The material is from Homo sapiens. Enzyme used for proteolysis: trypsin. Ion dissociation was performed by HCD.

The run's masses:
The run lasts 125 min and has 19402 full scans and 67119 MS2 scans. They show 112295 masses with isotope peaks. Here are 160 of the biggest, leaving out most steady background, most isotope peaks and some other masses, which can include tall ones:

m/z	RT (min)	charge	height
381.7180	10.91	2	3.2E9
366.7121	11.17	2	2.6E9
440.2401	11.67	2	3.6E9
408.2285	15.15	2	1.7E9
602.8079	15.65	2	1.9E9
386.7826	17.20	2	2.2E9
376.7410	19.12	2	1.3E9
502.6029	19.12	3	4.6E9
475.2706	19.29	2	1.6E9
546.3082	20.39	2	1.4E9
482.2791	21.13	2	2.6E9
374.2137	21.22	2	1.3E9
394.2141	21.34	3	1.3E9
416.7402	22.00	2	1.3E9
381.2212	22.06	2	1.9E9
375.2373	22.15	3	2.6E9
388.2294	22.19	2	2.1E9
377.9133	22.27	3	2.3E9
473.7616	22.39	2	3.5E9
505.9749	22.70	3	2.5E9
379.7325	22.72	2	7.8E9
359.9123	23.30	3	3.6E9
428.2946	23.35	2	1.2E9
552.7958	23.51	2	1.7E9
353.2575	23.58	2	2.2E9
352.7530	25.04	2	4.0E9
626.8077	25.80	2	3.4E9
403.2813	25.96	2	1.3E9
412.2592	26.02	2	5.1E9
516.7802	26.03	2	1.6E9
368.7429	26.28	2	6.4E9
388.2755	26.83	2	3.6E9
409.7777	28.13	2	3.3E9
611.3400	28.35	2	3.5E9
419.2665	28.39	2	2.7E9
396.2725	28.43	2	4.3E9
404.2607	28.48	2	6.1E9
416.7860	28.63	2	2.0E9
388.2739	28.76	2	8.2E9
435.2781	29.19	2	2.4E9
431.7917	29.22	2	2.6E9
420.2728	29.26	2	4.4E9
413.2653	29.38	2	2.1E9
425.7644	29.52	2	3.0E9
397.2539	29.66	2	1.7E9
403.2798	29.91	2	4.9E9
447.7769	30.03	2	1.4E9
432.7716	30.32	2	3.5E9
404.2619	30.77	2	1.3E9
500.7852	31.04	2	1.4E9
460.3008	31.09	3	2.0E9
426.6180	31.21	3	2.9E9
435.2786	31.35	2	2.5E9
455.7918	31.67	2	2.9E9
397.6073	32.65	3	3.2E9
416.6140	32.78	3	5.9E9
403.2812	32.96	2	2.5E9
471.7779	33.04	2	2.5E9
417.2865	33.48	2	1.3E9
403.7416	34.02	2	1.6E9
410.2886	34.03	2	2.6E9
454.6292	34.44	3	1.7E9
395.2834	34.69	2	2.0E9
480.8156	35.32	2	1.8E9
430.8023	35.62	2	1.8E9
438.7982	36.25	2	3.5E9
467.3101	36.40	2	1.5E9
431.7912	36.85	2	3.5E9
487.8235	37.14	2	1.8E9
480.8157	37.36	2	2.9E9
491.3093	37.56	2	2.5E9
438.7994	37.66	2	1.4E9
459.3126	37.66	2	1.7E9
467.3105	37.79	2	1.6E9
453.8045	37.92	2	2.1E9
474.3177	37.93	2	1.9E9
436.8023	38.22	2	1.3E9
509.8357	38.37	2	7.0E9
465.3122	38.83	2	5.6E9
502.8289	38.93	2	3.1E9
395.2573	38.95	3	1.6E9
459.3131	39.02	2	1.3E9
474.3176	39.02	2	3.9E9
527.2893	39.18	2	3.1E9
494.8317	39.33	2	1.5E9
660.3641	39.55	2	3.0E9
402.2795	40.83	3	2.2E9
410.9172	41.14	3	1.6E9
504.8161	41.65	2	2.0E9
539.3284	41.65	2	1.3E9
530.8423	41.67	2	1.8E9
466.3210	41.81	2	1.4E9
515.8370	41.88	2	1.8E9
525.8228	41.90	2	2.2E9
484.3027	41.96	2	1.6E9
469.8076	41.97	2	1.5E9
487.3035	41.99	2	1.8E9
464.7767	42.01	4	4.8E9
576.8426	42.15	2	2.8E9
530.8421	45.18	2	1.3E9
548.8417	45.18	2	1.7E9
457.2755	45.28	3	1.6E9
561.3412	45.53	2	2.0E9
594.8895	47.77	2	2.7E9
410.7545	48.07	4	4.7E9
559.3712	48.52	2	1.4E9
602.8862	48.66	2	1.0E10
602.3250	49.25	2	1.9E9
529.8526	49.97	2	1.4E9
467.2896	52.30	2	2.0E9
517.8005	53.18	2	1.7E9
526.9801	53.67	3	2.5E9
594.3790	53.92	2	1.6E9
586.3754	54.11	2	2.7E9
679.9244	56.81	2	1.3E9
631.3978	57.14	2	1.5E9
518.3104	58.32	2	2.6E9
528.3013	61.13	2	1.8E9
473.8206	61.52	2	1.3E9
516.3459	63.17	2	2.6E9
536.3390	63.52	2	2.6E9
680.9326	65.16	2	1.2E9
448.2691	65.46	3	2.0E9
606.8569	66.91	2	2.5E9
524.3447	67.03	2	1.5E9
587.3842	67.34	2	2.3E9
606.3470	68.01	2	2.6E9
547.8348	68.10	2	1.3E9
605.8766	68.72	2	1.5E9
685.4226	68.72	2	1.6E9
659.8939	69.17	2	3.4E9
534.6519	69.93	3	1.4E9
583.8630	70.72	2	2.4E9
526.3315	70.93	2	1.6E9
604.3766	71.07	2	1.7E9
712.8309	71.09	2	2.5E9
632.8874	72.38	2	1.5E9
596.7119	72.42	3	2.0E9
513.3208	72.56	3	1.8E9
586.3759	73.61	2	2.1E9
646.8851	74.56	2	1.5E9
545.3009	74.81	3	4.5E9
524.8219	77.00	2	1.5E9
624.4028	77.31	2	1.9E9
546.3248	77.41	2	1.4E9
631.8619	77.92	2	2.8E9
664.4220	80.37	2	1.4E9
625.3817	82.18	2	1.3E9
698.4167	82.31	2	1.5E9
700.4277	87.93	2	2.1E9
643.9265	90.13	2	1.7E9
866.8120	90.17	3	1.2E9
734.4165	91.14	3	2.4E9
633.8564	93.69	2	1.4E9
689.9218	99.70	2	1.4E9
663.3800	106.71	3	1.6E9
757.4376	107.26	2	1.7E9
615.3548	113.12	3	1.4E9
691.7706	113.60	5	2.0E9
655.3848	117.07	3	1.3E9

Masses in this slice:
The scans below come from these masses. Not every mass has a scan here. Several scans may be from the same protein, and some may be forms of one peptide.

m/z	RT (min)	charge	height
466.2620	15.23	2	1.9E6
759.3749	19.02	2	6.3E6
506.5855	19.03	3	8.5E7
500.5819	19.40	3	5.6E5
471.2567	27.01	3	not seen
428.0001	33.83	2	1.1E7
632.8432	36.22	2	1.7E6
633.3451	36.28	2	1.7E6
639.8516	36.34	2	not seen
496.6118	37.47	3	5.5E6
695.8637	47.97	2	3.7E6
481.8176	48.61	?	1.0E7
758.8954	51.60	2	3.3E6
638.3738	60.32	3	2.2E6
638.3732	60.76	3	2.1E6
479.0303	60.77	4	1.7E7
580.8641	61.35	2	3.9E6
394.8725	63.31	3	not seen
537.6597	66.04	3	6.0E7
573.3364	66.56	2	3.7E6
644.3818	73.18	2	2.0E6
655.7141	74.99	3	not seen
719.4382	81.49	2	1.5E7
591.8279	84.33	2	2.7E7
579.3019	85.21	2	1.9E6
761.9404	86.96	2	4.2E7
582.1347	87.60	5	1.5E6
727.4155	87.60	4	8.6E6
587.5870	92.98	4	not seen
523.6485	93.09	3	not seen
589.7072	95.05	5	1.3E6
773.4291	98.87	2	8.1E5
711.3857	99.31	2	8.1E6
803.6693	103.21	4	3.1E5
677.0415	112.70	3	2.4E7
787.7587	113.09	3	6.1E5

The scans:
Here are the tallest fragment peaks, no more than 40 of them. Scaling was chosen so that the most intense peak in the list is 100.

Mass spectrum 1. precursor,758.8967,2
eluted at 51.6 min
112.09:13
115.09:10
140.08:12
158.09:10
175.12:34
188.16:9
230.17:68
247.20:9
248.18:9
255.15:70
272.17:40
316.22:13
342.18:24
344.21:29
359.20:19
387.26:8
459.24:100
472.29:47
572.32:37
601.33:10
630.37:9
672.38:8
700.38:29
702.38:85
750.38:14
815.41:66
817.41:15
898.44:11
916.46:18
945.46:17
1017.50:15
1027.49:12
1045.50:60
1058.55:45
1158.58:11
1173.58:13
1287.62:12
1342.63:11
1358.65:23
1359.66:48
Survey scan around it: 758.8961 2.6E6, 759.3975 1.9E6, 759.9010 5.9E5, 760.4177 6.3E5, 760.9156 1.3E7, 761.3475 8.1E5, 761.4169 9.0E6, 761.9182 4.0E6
Top hit: (tmt)-NDLQDTEISPR
Conf.: 99%
From: E3 ubiquitin-protein ligase RAD18 (RAD18, Q9NS91)
Fragment ions:
112.09: Imm-R-NH3
158.09: y1-NH3
175.12: y1
230.17: tag ion
255.15: y2-NH3
272.17: y2
316.22: a1
342.18: y3-NH3
344.21: b1
359.20: y3
459.24: b2
472.29: y4
572.32: b3
601.33: y5
672.38: a4
700.38: b4
702.38: y6
750.38: prec-NH3^2
815.41: b5
817.41: y7
898.44: b6-H2O
916.46: b6
945.46: y8
1017.50: a7
1027.49: b7-H2O
1045.50: b7
1058.55: y9
1158.58: b8
1173.58: y10

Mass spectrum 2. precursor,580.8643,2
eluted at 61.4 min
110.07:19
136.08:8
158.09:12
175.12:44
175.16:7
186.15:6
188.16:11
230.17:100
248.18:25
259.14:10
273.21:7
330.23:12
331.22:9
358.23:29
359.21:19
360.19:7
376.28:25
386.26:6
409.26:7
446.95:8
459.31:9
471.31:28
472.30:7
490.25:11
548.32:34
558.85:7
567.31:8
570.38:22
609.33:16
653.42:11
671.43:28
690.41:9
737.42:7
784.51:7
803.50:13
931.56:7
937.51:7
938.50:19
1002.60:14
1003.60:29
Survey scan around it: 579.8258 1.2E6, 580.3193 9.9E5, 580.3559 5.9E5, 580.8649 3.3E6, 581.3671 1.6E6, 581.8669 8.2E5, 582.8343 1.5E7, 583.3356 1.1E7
Top hit: (tmt)-QLVTITTR
Conf.: 99%
From: ARF GTPase-activating protein GIT1 (GIT1, Q9Y2X7)
Fragment ions:
158.09: y1-NH3
175.12: y1
230.17: tag ion
259.14: y2-NH3
330.23: a1
358.23: b1
360.19: y3-NH3
471.31: b2
570.38: b3
653.42: b4-H2O
671.43: b4
690.41: y6
784.51: b5
803.50: y7

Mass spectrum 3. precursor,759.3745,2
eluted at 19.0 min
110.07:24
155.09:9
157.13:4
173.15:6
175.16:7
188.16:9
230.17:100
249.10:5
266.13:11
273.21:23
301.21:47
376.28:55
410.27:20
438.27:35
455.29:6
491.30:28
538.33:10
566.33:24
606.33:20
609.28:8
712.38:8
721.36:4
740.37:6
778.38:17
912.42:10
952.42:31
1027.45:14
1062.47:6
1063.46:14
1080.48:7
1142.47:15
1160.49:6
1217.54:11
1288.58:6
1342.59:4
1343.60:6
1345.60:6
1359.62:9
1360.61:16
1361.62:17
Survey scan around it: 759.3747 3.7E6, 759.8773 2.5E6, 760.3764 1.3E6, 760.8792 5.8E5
Top hit: [+229.1629]-AHQC[+71.0371]GDDDK[+229.1629]
Conf.: 90%
From: Telomerase RNA component interacting RNase (TRIR, Q9BQ61)
Fragment ions:
110.07: Imm-H
230.17: tag ion
266.13: HQ internal
273.21: a1
301.21: b1
376.28: y1
410.27: a2
438.27: b2
491.30: y2
538.33: a3
566.33: b3
606.33: y3
609.28: y8^2
712.38: a4
721.36: y4
740.37: b4
778.38: y5
912.42: b6
952.42: y6
1027.45: b7
1062.47: y7-H2O
1063.46: y7-NH3
1080.48: y7
1142.47: b8
1217.54: y8

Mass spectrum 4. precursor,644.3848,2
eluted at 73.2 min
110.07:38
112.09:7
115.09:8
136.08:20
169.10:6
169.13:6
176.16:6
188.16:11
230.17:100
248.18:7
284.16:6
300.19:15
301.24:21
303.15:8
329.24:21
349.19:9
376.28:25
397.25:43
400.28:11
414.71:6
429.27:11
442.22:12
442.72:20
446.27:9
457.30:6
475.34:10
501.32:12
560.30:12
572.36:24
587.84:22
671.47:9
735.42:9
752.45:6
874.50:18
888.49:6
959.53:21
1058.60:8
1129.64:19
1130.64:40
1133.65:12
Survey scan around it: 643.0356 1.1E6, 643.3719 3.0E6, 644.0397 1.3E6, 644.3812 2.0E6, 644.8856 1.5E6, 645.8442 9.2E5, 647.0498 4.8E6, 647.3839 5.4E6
Top hit: (tmt)-VATAYRPPAL
Conf.: 99%
From: Eukaryotic translation initiation factor 2A (EIF2A, Q9BY44)
Fragment ions:
112.09: Imm-R-NH3
136.08: Imm-Y
230.17: tag ion
300.19: y3
301.24: a1
329.24: b1
397.25: y4
400.28: b2
446.27: b6^2
501.32: b3
572.36: b4
735.42: b5
874.50: b6-NH3
888.49: y8
959.53: y9

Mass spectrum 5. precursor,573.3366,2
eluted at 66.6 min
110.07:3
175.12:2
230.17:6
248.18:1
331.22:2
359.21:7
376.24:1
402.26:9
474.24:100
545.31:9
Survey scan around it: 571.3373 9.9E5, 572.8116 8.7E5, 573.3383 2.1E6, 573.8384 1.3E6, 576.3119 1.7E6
Top hit: (tmt)-QWQSVIR
Conf.: 60%
Other candidates: (tmt)-TAGVQERR 5%
From: WD repeat-containing protein 19 (WDR19, Q8NEZ3), if the peptide is right
Fragment ions, taking the likeliest candidate:
175.12: y1
230.17: tag ion

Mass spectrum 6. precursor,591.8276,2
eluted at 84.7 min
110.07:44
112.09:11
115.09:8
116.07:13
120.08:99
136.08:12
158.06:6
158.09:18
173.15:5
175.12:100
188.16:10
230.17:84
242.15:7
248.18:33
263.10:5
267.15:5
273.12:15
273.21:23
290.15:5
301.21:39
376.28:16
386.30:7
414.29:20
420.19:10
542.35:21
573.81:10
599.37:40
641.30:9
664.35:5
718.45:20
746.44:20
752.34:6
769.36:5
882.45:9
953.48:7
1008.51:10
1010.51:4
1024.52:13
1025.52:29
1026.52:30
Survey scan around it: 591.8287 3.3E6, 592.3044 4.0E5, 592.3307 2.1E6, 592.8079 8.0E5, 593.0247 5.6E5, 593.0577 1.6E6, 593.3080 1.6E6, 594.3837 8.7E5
Top hit: (tmt)-ALQGFFDR
Conf.: 99%
From: Kanadaptin (SLC4A1AP, Q9BWU0)
Fragment ions:
112.09: Imm-R-NH3
120.08: Imm-F
158.09: y1-NH3
175.12: y1
230.17: tag ion
242.15: LQ internal
263.10: FD internal
273.12: y2-NH3
273.21: a1
290.15: y2
301.21: b1
386.30: a2
414.29: b2
420.19: y3-NH3
542.35: b3
599.37: b4
641.30: y5
718.45: a5
746.44: b5
752.34: y6-NH3
769.36: y6
882.45: y7

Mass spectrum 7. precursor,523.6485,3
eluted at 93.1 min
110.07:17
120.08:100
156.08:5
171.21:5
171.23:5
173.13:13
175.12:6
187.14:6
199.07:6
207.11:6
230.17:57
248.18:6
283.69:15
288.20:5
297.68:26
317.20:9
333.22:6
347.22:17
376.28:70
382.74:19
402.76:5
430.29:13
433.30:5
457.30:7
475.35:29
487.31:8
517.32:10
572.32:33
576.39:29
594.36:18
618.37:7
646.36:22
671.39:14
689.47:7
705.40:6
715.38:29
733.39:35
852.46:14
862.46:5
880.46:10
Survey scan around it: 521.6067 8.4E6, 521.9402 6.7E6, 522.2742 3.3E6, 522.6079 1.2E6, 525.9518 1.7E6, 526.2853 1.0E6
Top hit: (tmt)-SISESFLTVK(tmt)
Conf.: 99%
From: Protein phosphatase Slingshot homolog 2 (SSH2, Q76I76)
Fragment ions:
120.08: Imm-F
230.17: tag ion
317.20: b1
376.28: y1
430.29: b2
475.35: y2
517.32: b3
576.39: y3
618.37: a4
646.36: b4
689.47: y4
705.40: a5
715.38: b5-H2O
733.39: b5
852.46: a6
862.46: b6-H2O
880.46: b6

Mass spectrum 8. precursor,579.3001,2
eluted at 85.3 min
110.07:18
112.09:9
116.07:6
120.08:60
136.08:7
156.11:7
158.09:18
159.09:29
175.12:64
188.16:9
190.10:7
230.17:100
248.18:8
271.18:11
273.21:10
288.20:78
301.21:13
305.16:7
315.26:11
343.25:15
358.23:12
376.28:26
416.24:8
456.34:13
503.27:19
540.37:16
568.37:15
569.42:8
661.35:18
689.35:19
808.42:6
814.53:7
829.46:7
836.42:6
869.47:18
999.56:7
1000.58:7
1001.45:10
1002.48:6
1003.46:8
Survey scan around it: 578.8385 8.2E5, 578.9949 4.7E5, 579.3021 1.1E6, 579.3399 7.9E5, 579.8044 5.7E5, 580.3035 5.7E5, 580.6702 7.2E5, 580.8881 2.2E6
Top hit: (tmt)-GESWFFR
Conf.: 99%
From: Protein transport protein Sec16A (SEC16A, O15027)
Fragment ions:
112.09: Imm-R-NH3
120.08: Imm-F
158.09: y1-NH3
159.09: Imm-W
175.12: y1
230.17: tag ion
305.16: y2-NH3
416.24: b2
503.27: b3
661.35: a4
689.35: b4
808.42: a5
836.42: b5

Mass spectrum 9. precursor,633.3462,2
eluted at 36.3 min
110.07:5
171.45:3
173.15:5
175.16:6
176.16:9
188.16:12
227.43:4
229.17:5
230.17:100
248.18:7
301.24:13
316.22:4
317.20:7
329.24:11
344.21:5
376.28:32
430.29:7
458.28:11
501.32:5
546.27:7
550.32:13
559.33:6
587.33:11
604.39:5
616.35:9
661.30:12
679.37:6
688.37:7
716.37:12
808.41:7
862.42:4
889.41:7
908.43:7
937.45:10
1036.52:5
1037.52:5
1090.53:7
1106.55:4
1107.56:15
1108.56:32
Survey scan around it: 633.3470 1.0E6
Top hit: (tmt)-NSDDIDK(tmt) via the M+1 peak
Conf.: 90%
From: Kelch-like protein 11 (KLHL11, Q9NVR0)
Fragment ions:
230.17: tag ion
316.22: a1
344.21: b1
376.28: y1
546.27: b3
604.39: y3
661.30: b4
889.41: b6

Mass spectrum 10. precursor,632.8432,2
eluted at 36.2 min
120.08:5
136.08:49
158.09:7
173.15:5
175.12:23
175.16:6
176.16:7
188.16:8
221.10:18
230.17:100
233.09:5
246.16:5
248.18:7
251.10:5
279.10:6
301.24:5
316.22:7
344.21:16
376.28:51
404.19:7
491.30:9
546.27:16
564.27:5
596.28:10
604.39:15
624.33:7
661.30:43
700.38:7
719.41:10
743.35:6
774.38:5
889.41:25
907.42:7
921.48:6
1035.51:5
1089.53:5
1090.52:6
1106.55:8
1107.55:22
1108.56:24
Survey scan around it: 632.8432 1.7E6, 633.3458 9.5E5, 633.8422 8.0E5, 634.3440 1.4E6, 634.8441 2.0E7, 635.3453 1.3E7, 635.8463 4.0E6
Top hit: (tmt)-NSDDIDK(tmt)
Conf.: 99%
From: Kelch-like protein 11 (KLHL11, Q9NVR0)
Fragment ions:
230.17: tag ion
316.22: a1
344.21: b1
376.28: y1
491.30: y2
546.27: b3
604.39: y3
624.33: prec-NH3^2
661.30: b4
719.41: y4
774.38: b5
889.41: b6
921.48: y6

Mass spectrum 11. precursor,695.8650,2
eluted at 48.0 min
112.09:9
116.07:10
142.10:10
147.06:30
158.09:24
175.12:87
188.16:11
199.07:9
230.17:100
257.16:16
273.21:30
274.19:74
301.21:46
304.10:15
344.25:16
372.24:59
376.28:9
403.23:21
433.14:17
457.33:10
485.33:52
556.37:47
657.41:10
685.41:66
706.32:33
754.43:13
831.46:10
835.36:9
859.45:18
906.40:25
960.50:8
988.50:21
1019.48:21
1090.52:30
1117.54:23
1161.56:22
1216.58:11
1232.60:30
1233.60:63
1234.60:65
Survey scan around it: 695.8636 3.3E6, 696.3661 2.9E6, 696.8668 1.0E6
Top hit: [+229.1629]-AAIAEC[+71.0371]EEVR
Conf.: 90%
From: DNA-directed RNA polymerase II subunit GRINL1A (POLR2M, P0CAP2)
Fragment ions:
112.09: Imm-R-NH3
158.09: y1-NH3
175.12: y1
230.17: tag ion
257.16: y2-NH3
273.21: a1
274.19: y2
301.21: b1
304.10: EC[+71.0371] internal
344.25: a2
372.24: b2
403.23: y3
433.14: EC[+71.0371]E internal
457.33: a3
485.33: b3
556.37: b4
657.41: a5
685.41: b5
706.32: y5
831.46: a6
835.36: y6
859.45: b6
906.40: y7
960.50: a7
988.50: b7
1019.48: y8
1090.52: y9
1117.54: b8

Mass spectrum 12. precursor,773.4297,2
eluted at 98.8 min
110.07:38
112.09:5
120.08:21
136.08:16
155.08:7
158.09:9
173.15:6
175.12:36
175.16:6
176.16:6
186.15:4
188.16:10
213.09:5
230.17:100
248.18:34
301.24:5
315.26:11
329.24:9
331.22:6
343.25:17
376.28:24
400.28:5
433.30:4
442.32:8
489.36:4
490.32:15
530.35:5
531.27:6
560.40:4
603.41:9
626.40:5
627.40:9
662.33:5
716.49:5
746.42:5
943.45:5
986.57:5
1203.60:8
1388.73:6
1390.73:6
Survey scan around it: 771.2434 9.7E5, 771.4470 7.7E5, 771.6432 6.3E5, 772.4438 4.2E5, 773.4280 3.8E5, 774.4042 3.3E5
Top hit: (tmt)-LFILQGPEEDR
Conf.: 99%
From: Kanadaptin (SLC4A1AP, Q9BWU0)
Fragment ions:
112.09: Imm-R-NH3
120.08: Imm-F
158.09: y1-NH3
175.12: y1
230.17: tag ion
315.26: a1
343.25: b1
490.32: b2
603.41: b3
716.49: b4
943.45: y8
1203.60: y10

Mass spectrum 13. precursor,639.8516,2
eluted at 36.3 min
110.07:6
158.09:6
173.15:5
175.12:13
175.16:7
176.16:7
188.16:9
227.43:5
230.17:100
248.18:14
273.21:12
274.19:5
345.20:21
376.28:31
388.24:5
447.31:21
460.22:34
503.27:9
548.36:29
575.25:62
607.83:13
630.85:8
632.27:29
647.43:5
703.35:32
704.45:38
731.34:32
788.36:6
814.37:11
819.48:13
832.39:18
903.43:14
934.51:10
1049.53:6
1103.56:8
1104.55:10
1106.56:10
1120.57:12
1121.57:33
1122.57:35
Top hit: (tmt)-DDDGVTAK(tmt)
Conf.: 99%
From: ARF GTPase-activating protein GIT1 (GIT1, Q9Y2X7)
Fragment ions:
230.17: tag ion
345.20: b1
376.28: y1
447.31: y2
460.22: b2
548.36: y3
575.25: b3
632.27: b4
647.43: y4
703.35: a5
704.45: y5
731.34: b5
814.37: b6-H2O
819.48: y6
832.39: b6
903.43: b7
934.51: y7

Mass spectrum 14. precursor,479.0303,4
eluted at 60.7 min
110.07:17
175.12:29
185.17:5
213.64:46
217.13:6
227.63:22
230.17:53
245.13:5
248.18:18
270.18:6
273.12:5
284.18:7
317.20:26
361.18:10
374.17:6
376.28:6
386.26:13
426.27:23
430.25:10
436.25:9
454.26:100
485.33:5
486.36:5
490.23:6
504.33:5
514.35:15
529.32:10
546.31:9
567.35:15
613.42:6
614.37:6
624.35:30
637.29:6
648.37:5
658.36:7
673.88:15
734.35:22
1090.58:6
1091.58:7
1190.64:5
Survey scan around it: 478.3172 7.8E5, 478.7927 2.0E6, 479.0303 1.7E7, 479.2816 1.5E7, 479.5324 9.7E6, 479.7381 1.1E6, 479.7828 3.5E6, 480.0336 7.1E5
Top hit: (tmt)-SHLVGVK(tmt)PFEADR
Conf.: 99%
From: Protein transport protein Sec16A (SEC16A, O15027)
Fragment ions:
110.07: Imm-H
175.12: y1
217.13: PF-CO internal
227.63: b2^2
230.17: tag ion
245.13: PF internal
270.18: LVG internal
273.12: y2-NH3
284.18: b3^2
317.20: b1
361.18: y3
374.17: PFE internal
426.27: a2
436.25: b2-H2O
454.26: b2
490.23: y4
514.35: GVK(tmt) internal
546.31: y7^2
567.35: b3
613.42: VGVK(tmt) internal
624.35: y9^2
637.29: y5
673.88: y10^2
734.35: y6

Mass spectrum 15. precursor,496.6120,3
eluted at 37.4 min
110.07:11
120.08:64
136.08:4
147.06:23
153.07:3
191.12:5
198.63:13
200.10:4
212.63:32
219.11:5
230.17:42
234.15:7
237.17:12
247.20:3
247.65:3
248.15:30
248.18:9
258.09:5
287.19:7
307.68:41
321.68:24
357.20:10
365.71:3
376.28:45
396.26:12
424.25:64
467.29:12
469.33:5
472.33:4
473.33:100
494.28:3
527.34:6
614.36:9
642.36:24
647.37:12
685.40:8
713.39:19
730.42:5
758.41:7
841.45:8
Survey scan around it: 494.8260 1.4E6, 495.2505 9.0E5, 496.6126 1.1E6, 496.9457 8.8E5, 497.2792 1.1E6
Top hit: [+229.1629]-GHAFAQC[+71.0371]PK[+229.1629]
Conf.: 90%
From: Zinc finger CCHC domain-containing protein 3 (ZCCHC3, Q9NUD5)
Fragment ions:
110.07: Imm-H
120.08: Imm-F
191.12: AF-CO internal
200.10: AQ internal
212.63: b2^2
219.11: AF internal
230.17: tag ion
237.17: y2^2
248.15: b3^2
287.19: b1
321.68: b4^2
357.20: b5^2
376.28: y1
396.26: a2
424.25: b2
467.29: a3
473.33: y2
614.36: a4
642.36: b4
647.37: y3
685.40: a5
713.39: b5
758.41: y4-NH3
841.45: b6

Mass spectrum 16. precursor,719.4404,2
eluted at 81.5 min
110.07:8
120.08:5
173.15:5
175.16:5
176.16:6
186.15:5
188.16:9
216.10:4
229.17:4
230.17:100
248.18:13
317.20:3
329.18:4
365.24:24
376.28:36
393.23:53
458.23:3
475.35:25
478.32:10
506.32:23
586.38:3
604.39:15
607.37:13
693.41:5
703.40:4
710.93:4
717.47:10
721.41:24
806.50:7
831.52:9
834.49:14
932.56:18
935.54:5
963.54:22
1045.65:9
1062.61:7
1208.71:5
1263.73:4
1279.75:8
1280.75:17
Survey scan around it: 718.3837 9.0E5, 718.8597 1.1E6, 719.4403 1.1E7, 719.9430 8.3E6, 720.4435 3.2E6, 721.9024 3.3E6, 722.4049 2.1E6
Top hit: (tmt)-YITNLEVK(tmt)
Conf.: 50%
Other candidates: (tmt)-YLTNLEVK(tmt) 50%
From: Testis-specific Y-encoded-like protein 6 (TSPYL6, Q8N831) (or a close relative)
Fragment ions, taking the likeliest candidate:
216.10: TN internal
230.17: tag ion
329.18: ITN internal
365.24: a1
376.28: y1
393.23: b1
458.23: TNLE internal
475.35: y2
478.32: a2
506.32: b2
586.38: y3-H2O
604.39: y3
607.37: b3
693.41: a4
703.40: b4-H2O
710.93: prec-NH3^2
717.47: y4
721.41: b4
806.50: a5
831.52: y5
834.49: b5
932.56: y6
935.54: a6
963.54: b6
1045.65: y7
1062.61: b7

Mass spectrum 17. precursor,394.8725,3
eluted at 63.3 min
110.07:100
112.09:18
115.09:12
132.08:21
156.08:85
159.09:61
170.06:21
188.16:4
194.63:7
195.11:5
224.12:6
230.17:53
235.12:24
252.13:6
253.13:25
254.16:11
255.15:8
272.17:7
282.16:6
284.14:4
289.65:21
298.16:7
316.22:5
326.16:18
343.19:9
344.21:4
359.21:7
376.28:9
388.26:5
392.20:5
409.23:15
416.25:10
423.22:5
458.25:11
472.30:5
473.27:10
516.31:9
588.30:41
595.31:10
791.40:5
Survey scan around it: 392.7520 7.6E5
Top hit: (tmt)-WGDWRPH
Conf.: 99%
From: Protein transport protein Sec16A (SEC16A, O15027) (or a close relative)
Fragment ions:
110.07: Imm-H
112.09: Imm-R-NH3
156.08: y1
159.09: Imm-W
230.17: tag ion
235.12: y2-H2O
253.13: y2
254.16: RP internal
289.65: y4-NH3^2
298.16: y4^2
343.19: WR internal
388.26: a1
392.20: y3-NH3
409.23: y3
416.25: b1
473.27: b2
588.30: b3
595.31: y4

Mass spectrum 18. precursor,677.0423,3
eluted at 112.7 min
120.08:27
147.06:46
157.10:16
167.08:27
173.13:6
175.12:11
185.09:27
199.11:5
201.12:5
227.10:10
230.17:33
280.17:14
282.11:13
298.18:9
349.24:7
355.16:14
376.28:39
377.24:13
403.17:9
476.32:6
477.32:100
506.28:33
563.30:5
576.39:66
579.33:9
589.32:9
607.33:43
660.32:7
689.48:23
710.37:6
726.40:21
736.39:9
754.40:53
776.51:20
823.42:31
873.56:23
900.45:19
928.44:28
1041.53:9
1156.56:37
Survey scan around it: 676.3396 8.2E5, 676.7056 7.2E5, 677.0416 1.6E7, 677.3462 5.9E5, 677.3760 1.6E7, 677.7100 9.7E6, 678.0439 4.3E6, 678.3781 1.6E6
Top hit: [+229.1629]-FETFC[+71.0371]LDPSLVTK[+229.1629]
Conf.: 90%
From: Signal recognition particle subunit SRP68 (SRP68, Q9UHB9)
Fragment ions:
120.08: Imm-F
157.10: PS-CO internal
167.08: PS-H2O internal
173.13: SL-CO internal
185.09: PS internal
201.12: SL internal
230.17: tag ion
280.17: PSL-H2O internal
298.18: PSL internal
349.24: a1
376.28: y1
377.24: b1
403.17: C[+71.0371]LD internal
477.32: y2
506.28: b2
576.39: y3
579.33: a3
589.32: b3-H2O
607.33: b3
689.48: y4
726.40: a4
736.39: b4-H2O
754.40: b4
776.51: y5
873.56: y6
900.45: a5
928.44: b5
1041.53: b6
1156.56: b7

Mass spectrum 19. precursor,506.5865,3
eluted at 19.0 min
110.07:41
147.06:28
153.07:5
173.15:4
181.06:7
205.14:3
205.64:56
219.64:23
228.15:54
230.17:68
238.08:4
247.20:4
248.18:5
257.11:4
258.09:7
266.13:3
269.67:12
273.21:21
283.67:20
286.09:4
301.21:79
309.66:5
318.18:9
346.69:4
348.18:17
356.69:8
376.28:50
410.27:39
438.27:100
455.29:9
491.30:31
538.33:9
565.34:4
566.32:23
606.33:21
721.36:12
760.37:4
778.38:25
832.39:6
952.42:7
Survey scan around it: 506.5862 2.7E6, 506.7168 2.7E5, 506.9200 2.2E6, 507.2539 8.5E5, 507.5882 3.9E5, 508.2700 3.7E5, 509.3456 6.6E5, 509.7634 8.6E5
The same neutral mass as scan 3, at another charge and at about the same time. Shared peaks include scan 3's b2, b3, y1, y2, y3, y4, y5 and y6.
Top hit: [+229.1629]-AHQC[+71.0371]GDDDK[+229.1629]
Conf.: 90%
From: Telomerase RNA component interacting RNase (TRIR, Q9BQ61)
Fragment ions:
110.07: Imm-H
219.64: b2^2
230.17: tag ion
266.13: HQ internal
273.21: a1
283.67: b3^2
301.21: b1
376.28: y1
410.27: a2
438.27: b2
491.30: y2
538.33: a3
566.32: b3
606.33: y3
721.36: y4
760.37: y5-H2O
778.38: y5
952.42: y6

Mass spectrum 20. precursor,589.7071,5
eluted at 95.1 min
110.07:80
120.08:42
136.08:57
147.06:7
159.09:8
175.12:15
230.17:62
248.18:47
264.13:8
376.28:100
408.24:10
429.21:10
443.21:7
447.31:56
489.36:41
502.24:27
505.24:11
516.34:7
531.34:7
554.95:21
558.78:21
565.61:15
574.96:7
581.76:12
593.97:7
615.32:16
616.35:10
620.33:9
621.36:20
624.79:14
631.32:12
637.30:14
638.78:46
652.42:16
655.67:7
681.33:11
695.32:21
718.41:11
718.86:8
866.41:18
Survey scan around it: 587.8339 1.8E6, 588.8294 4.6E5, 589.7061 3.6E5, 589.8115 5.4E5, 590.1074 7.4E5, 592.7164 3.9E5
Top hit: unknown

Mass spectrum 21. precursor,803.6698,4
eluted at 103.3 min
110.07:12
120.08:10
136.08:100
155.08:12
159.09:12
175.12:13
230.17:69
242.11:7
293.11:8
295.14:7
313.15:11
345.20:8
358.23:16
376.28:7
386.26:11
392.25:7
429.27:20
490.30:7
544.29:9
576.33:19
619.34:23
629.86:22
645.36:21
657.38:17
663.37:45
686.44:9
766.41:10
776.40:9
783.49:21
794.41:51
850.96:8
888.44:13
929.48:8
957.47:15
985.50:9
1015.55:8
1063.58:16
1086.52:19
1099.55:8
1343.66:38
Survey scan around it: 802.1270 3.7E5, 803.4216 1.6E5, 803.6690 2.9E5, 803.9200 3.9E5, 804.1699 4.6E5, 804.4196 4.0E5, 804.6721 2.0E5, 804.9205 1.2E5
Top hit: (tmt)-QAFSMYEPGSALK(tmt)PFGGPPGDELTTR
Conf.: 99%
From: ARF GTPase-activating protein GIT1 (GIT1, Q9Y2X7)
Fragment ions:
120.08: Imm-F
136.08: Imm-Y
155.08: PG internal
175.12: y1
230.17: tag ion
242.11: PGS internal
293.11: YE internal
313.15: PGSA internal
358.23: b1
429.27: b2
490.30: y4
576.33: b3
619.34: y5
645.36: b4-H2O
663.37: b4
766.41: a5
776.40: b5-H2O
783.49: PGSALK(tmt) internal
794.41: b5
850.96: y14^2
888.44: y8
929.48: a6
957.47: b6
985.50: y9
1063.58: y19^2
1086.52: b7
1099.55: y11
1343.66: y13

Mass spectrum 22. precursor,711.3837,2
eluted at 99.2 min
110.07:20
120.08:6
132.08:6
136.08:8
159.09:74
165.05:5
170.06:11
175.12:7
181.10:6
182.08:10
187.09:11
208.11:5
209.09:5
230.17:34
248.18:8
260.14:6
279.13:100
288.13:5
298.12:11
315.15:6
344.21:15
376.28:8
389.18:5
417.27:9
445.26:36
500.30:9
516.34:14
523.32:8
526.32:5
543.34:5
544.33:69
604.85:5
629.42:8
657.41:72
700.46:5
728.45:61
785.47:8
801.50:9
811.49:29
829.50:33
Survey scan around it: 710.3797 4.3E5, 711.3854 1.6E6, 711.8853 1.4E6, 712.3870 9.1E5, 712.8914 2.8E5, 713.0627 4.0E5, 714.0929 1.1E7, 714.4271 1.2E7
Top hit: (tmt)-NTVLATWQPY
Conf.: 99%
From: Eukaryotic translation initiation factor 2A (EIF2A, Q9BY44)
Fragment ions:
136.08: Imm-Y
159.09: Imm-W
182.08: y1
230.17: tag ion
260.14: TW-CO internal
279.13: y2
288.13: TW internal
315.15: WQ internal
344.21: b1
389.18: y3-H2O
417.27: a2
445.26: b2
516.34: a3
526.32: b3-H2O
544.33: b3
629.42: a4
657.41: b4
700.46: a5
728.45: b5
801.50: a6
811.49: b6-H2O
829.50: b6

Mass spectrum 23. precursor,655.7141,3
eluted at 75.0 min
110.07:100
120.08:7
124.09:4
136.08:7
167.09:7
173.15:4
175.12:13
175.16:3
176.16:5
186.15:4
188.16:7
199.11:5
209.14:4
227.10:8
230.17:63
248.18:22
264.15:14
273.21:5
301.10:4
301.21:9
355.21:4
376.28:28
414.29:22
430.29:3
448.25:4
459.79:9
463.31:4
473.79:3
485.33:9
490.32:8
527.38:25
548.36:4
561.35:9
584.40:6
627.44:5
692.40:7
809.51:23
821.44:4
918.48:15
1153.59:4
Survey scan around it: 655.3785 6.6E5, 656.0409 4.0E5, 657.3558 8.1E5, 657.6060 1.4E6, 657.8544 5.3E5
Top hit: (tmt)-ALIQPGHVPEMANK(tmt) via the M+2 peak
Conf.: 99%
From: Protein phosphatase Slingshot homolog 2 (SSH2, Q76I76)
Fragment ions:
110.07: Imm-H
199.11: PE-CO internal
227.10: PE internal
230.17: tag ion
273.21: a1
301.21: b1
376.28: y1
414.29: b2
473.79: b7^2
490.32: y2
527.38: b3
561.35: y3
692.40: y4
809.51: b6
821.44: y5
918.48: y6

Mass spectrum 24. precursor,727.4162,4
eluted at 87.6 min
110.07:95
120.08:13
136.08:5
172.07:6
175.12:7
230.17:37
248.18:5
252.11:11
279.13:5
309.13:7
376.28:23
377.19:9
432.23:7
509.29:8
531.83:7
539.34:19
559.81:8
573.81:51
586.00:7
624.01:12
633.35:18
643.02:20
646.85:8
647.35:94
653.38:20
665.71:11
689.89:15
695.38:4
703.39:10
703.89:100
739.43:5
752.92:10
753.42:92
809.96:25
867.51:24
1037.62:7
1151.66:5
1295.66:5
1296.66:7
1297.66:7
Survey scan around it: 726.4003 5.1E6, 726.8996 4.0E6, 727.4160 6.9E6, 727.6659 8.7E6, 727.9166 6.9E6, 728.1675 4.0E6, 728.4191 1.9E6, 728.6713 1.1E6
Top hit: (tmt)-SDK(tmt)NNEFIVIHNGIITNYK(tmt)
Conf.: 99%
From: Glutamine--fructose-6-phosphate aminotransferase [isomerizing] 1 (GFPT1, Q06210)
Fragment ions:
110.07: Imm-H
120.08: Imm-F
136.08: Imm-Y
172.07: NG internal
230.17: tag ion
252.11: HN internal
309.13: HNG internal
376.28: y1
432.23: b2
509.29: b5^2
539.34: y2
573.81: b6^2
586.00: b11^3
624.01: b12^3
643.02: b13^3
647.35: b7^2
653.38: y3
695.38: b8-NH3^2
703.89: b8^2
753.42: b9^2
809.96: b10^2
867.51: y5
1037.62: y7
1151.66: y8

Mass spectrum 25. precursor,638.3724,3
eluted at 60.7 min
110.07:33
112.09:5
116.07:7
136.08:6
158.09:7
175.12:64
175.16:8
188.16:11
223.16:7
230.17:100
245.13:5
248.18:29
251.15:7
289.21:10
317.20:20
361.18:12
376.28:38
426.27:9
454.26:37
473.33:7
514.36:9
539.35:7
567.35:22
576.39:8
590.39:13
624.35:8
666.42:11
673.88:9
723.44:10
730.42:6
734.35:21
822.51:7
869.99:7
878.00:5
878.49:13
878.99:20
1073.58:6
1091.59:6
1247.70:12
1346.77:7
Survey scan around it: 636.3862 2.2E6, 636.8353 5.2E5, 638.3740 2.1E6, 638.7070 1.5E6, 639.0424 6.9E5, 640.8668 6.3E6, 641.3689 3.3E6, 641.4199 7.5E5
The same neutral mass as scan 14, in a different charge state and at about the same time. Shared peaks include scan 14's b1, b2, b3, y1, y3, y6, y9^2 and y10^2.
Top hit: (tmt)-SHLVGVK(tmt)PFEADR
Conf.: 99%
From: Protein transport protein Sec16A (SEC16A, O15027)
Fragment ions:
110.07: Imm-H
112.09: Imm-R-NH3
158.09: y1-NH3
175.12: y1
223.16: HL-CO internal
230.17: tag ion
245.13: PF internal
251.15: HL internal
289.21: a1
317.20: b1
361.18: y3
426.27: a2
454.26: b2
514.36: GVK(tmt) internal
539.35: a3
567.35: b3
590.39: b7^2
624.35: y9^2
666.42: b4
673.88: y10^2
723.44: b5
730.42: y11^2
734.35: y6
822.51: b6
869.99: b12^2
1247.70: y9
1346.77: y10

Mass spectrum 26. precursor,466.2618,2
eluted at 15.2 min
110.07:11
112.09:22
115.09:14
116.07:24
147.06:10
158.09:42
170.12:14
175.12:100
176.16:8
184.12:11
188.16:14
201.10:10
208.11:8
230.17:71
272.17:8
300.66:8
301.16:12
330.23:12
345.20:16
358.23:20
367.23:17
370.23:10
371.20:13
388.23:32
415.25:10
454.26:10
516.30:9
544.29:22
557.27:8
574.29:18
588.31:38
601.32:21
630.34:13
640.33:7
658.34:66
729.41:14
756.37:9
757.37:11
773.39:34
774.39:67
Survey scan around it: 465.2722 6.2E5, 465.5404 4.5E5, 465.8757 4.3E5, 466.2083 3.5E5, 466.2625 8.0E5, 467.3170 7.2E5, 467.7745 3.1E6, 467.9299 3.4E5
Top hit: (tmt)-QGEGGVR
Conf.: 98%
From: Zinc finger CCHC domain-containing protein 3 (ZCCHC3, Q9NUD5)
Fragment ions:
112.09: Imm-R-NH3
158.09: y1-NH3
175.12: y1
230.17: tag ion
330.23: a1
358.23: b1
371.20: y4-NH3
388.23: y4
415.25: b2
516.30: a3
544.29: b3
557.27: y6-NH3
574.29: y6
601.32: b4
630.34: a5
640.33: b5-H2O
658.34: b5

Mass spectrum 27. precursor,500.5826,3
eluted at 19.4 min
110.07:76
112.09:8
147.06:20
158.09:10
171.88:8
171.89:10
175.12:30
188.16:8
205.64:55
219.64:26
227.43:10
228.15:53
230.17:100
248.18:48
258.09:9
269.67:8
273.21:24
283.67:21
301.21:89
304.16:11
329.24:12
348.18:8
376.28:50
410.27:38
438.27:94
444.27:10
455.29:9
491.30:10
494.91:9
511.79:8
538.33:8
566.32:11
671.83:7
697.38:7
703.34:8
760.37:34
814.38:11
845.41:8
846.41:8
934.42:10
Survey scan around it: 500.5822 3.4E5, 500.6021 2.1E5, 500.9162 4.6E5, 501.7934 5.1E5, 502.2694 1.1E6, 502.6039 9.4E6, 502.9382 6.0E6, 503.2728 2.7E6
Top hit: [+229.1629]-AHQC[+71.0371]GD[-18.0106]DDK[+229.1629]
Conf.: 20%
Other candidates: [+229.1629]-AHQC[+71.0371]GDD[-18.0106]DK[+229.1629] 20%
From: Telomerase RNA component interacting RNase (TRIR, Q9BQ61), if the peptide is right
Fragment ions, taking the likeliest candidate:
110.07: Imm-H
219.64: b2^2
230.17: tag ion
273.21: a1
283.67: b3^2
301.21: b1
376.28: y1
410.27: a2
438.27: b2
491.30: y2
494.91: prec-NH3^3
538.33: a3
566.32: b3
703.34: y4
760.37: y5
934.42: y6

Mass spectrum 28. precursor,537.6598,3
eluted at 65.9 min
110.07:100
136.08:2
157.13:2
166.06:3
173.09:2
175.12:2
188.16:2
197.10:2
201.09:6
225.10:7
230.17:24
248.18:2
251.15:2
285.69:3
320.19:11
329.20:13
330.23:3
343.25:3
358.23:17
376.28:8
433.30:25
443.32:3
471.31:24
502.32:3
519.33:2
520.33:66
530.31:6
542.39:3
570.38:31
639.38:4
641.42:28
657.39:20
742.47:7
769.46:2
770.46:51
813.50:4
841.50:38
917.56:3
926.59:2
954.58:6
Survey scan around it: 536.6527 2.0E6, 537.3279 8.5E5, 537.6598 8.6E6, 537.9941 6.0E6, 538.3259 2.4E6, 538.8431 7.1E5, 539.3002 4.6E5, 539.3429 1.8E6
Top hit: (tmt)-QLVAEAIHSGK(tmt)
Conf.: 99%
From: Kanadaptin (SLC4A1AP, Q9BWU0)
Fragment ions:
110.07: Imm-H
173.09: AE-CO internal
197.10: HS-CO internal
201.09: AE internal
225.10: HS internal
230.17: tag ion
251.15: IH internal
320.19: y4-H2O^2
329.20: y4^2
330.23: a1
358.23: b1
376.28: y1
433.30: y2
443.32: a2
471.31: b2
502.32: y3-H2O
520.33: y3
542.39: a3
570.38: b3
639.38: y4-H2O
641.42: b4
657.39: y4
742.47: a5
770.46: b5
813.50: a6
841.50: b6
926.59: a7
954.58: b7

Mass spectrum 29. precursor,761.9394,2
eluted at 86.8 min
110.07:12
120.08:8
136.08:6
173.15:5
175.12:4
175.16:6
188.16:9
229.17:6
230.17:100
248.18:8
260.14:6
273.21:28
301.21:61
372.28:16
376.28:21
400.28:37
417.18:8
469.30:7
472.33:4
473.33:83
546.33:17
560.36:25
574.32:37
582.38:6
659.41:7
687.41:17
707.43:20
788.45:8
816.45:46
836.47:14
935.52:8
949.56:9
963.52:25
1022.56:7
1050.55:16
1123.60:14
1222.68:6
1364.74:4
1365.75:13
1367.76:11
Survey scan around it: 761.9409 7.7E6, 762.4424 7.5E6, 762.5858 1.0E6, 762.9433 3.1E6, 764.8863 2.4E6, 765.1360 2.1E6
Top hit: [+229.1629]-AVC[+71.0371]LEFSPK[+229.1629]
Conf.: 90%
From: Eukaryotic translation initiation factor 2A (EIF2A, Q9BY44)
Fragment ions:
120.08: Imm-F
230.17: tag ion
273.21: a1
301.21: b1
372.28: a2
376.28: y1
400.28: b2
417.18: C[+71.0371]LE internal
473.33: y2
546.33: a3
560.36: y3
574.32: b3
659.41: a4
687.41: b4
707.43: y4
788.45: a5
816.45: b5
836.47: y5
935.52: a6
949.56: y6
963.52: b6
1022.56: a7
1050.55: b7
1123.60: y7
1222.68: y8

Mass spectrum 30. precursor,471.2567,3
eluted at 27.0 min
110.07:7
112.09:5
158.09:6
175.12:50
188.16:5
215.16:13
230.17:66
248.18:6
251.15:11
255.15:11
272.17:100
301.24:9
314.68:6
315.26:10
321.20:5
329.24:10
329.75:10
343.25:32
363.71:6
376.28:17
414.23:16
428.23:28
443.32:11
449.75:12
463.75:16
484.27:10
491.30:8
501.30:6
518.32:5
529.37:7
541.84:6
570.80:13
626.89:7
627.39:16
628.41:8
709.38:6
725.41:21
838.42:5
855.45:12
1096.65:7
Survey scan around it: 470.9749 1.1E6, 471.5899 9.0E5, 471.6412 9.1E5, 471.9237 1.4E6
Top hit: (tmt)-RDPAGEAVDPR
Conf.: 99%
From: Zinc finger CCHC domain-containing protein 3 (ZCCHC3, Q9NUD5)
Fragment ions:
112.09: Imm-R-NH3
158.09: y1-NH3
175.12: y1
230.17: tag ion
251.15: b2^2
255.15: y2-NH3
272.17: y2
363.71: b5^2
428.23: b6^2
463.75: b7^2
484.27: b2-NH3
501.30: b2
570.80: b9^2
709.38: b5-NH3
838.42: b6-NH3
855.45: b6

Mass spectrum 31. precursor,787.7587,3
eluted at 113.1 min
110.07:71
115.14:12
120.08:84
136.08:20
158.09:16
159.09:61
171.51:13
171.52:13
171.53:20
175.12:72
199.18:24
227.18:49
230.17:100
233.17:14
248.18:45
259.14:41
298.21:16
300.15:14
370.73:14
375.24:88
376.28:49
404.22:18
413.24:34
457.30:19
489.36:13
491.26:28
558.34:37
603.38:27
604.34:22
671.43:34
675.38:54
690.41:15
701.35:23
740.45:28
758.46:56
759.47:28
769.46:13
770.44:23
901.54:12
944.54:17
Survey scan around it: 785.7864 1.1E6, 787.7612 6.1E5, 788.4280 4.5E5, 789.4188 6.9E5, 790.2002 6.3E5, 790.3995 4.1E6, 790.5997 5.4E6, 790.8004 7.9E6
Top hit: (tmt)-GLGTLSWTDDGQLLALSTQR
Conf.: 99%
From: WD repeat-containing protein 19 (WDR19, Q8NEZ3)
Fragment ions:
158.09: y1-NH3
159.09: Imm-W
175.12: y1
230.17: tag ion
298.21: LLA internal
457.30: b3
491.26: y4
558.34: b4
604.34: y5
671.43: b5
675.38: y6
740.45: b6-H2O
758.46: b6
770.44: y7-H2O
901.54: y8
944.54: b7

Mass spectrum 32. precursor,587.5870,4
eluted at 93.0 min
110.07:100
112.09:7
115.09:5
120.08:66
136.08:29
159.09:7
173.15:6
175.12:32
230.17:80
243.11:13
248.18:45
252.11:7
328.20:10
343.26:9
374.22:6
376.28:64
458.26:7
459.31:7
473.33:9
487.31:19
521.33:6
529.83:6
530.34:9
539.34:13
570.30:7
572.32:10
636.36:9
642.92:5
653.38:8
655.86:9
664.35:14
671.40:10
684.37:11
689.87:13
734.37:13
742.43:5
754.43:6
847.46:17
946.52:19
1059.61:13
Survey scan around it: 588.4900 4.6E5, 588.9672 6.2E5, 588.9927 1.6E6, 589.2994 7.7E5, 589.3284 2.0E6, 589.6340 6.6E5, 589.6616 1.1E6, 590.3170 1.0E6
Relative to scan 24, this peptide measures about 559.32 Da lighter. The peaks in common include that scan's y1, y2 and y3.
Top hit: (tmt)-NNEFIVIHNGIITNYK(tmt)
Conf.: 99%
From: Glutamine--fructose-6-phosphate aminotransferase [isomerizing] 1 (GFPT1, Q06210)
Fragment ions:
110.07: Imm-H
120.08: Imm-F
136.08: Imm-Y
230.17: tag ion
252.11: HN internal
376.28: y1
458.26: b2
521.33: y2-H2O
539.34: y2
636.36: y3-NH3
653.38: y3
655.86: b9^2
684.37: b10^2
734.37: b4
742.43: y11-NH3^2
754.43: y4
847.46: b5
946.52: b6
1059.61: b7

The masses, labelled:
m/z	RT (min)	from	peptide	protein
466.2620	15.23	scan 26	(tmt)-QGEGGVR	ZCCHC3
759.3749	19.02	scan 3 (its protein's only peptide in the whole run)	[+229.1629]-AHQC[+71.0371]GDDDK[+229.1629]	TRIR (rests on one peptide)
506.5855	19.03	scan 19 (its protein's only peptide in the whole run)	[+229.1629]-AHQC[+71.0371]GDDDK[+229.1629]	TRIR (rests on one peptide)
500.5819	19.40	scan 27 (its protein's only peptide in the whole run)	[+229.1629]-AHQC[+71.0371]GD[-18.0106]DDK[+229.1629] (only a guess)	TRIR, if the peptide is right (rests on one peptide)
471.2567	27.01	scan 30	(tmt)-RDPAGEAVDPR	ZCCHC3
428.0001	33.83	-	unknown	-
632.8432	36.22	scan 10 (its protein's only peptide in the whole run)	(tmt)-NSDDIDK(tmt)	KLHL11 (rests on one peptide)
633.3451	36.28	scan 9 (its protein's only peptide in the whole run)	(tmt)-NSDDIDK(tmt) via the M+1 peak	KLHL11 (rests on one peptide)
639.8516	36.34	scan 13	(tmt)-DDDGVTAK(tmt)	GIT1
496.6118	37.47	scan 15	[+229.1629]-GHAFAQC[+71.0371]PK[+229.1629]	ZCCHC3
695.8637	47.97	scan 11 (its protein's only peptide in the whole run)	[+229.1629]-AAIAEC[+71.0371]EEVR	POLR2M (rests on one peptide)
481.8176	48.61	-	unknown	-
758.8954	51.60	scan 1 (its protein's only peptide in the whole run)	(tmt)-NDLQDTEISPR	RAD18 (rests on one peptide)
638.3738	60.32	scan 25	(tmt)-SHLVGVK(tmt)PFEADR	SEC16A
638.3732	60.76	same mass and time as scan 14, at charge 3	(tmt)-SHLVGVK(tmt)PFEADR	SEC16A
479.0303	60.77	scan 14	(tmt)-SHLVGVK(tmt)PFEADR	SEC16A
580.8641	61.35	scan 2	(tmt)-QLVTITTR	GIT1
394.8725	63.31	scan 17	(tmt)-WGDWRPH	SEC16A (or a close relative)
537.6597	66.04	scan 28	(tmt)-QLVAEAIHSGK(tmt)	SLC4A1AP
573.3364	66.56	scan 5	(tmt)-QWQSVIR (uncertain)	WDR19, if the peptide is right
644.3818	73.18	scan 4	(tmt)-VATAYRPPAL	EIF2A
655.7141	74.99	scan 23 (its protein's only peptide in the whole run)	(tmt)-ALIQPGHVPEMANK(tmt) via the M+2 peak	SSH2 (rests on one peptide)
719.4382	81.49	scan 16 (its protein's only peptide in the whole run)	(tmt)-YITNLEVK(tmt) (I or L uncertain)	TSPYL6 (or a close relative) (rests on one peptide)
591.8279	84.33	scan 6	(tmt)-ALQGFFDR	SLC4A1AP
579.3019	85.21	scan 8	(tmt)-GESWFFR	SEC16A
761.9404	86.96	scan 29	[+229.1629]-AVC[+71.0371]LEFSPK[+229.1629]	EIF2A
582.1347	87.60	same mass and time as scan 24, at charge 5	(tmt)-SDK(tmt)NNEFIVIHNGIITNYK(tmt)	GFPT1
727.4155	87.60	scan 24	(tmt)-SDK(tmt)NNEFIVIHNGIITNYK(tmt)	GFPT1
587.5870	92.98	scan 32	(tmt)-NNEFIVIHNGIITNYK(tmt)	GFPT1
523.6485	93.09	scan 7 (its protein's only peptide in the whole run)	(tmt)-SISESFLTVK(tmt)	SSH2 (rests on one peptide)
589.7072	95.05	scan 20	unknown	-
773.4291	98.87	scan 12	(tmt)-LFILQGPEEDR	SLC4A1AP
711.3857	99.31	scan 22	(tmt)-NTVLATWQPY	EIF2A
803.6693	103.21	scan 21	(tmt)-QAFSMYEPGSALK(tmt)PFGGPPGDELTTR	GIT1
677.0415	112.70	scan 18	[+229.1629]-FETFC[+71.0371]LDPSLVTK[+229.1629]	SRP68
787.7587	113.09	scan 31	(tmt)-GLGTLSWTDDGQLLALSTQR	WDR19

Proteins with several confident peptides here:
- Scans 2, 13 and 21: 3 peptides of ARF GTPase-activating protein GIT1 (GIT1, Q9Y2X7). These scans cover residues 124-131, 505-530 and 750-757 of its 761 residues.
- Scans 4, 22 and 29: 3 peptides of Eukaryotic translation initiation factor 2A (EIF2A, Q9BY44). These scans cover residues 78-96 and 442-451 of its 585 residues.
- Scans 6, 12 and 28: 3 peptides of Kanadaptin (SLC4A1AP, Q9BWU0). These scans cover residues 217-227, 319-326 and 358-368 of its 742 residues.
- Scans 7 and 23: 2 peptides of Protein phosphatase Slingshot homolog 2 (SSH2, Q76I76). These scans cover residues 36-45 and 575-588 of its 1423 residues.
- Scans 8, 14, 17 and 25: 3 peptides of Protein transport protein Sec16A (SEC16A, O15027). These scans cover residues 616-628, 1698-1704 and 2105-2111 of its 2357 residues. 1 of the peptides could also come from a close relative.
- Scans 15, 26 and 30: 3 peptides of Zinc finger CCHC domain-containing protein 3 (ZCCHC3, Q9NUD5). These scans cover residues 102-112, 305-311 and 379-387 of its 403 residues.
- Scans 24 and 32: 2 peptides of Glutamine--fructose-6-phosphate aminotransferase [isomerizing] 1 (GFPT1, Q06210). These scans cover residues 112-130 of its 699 residues.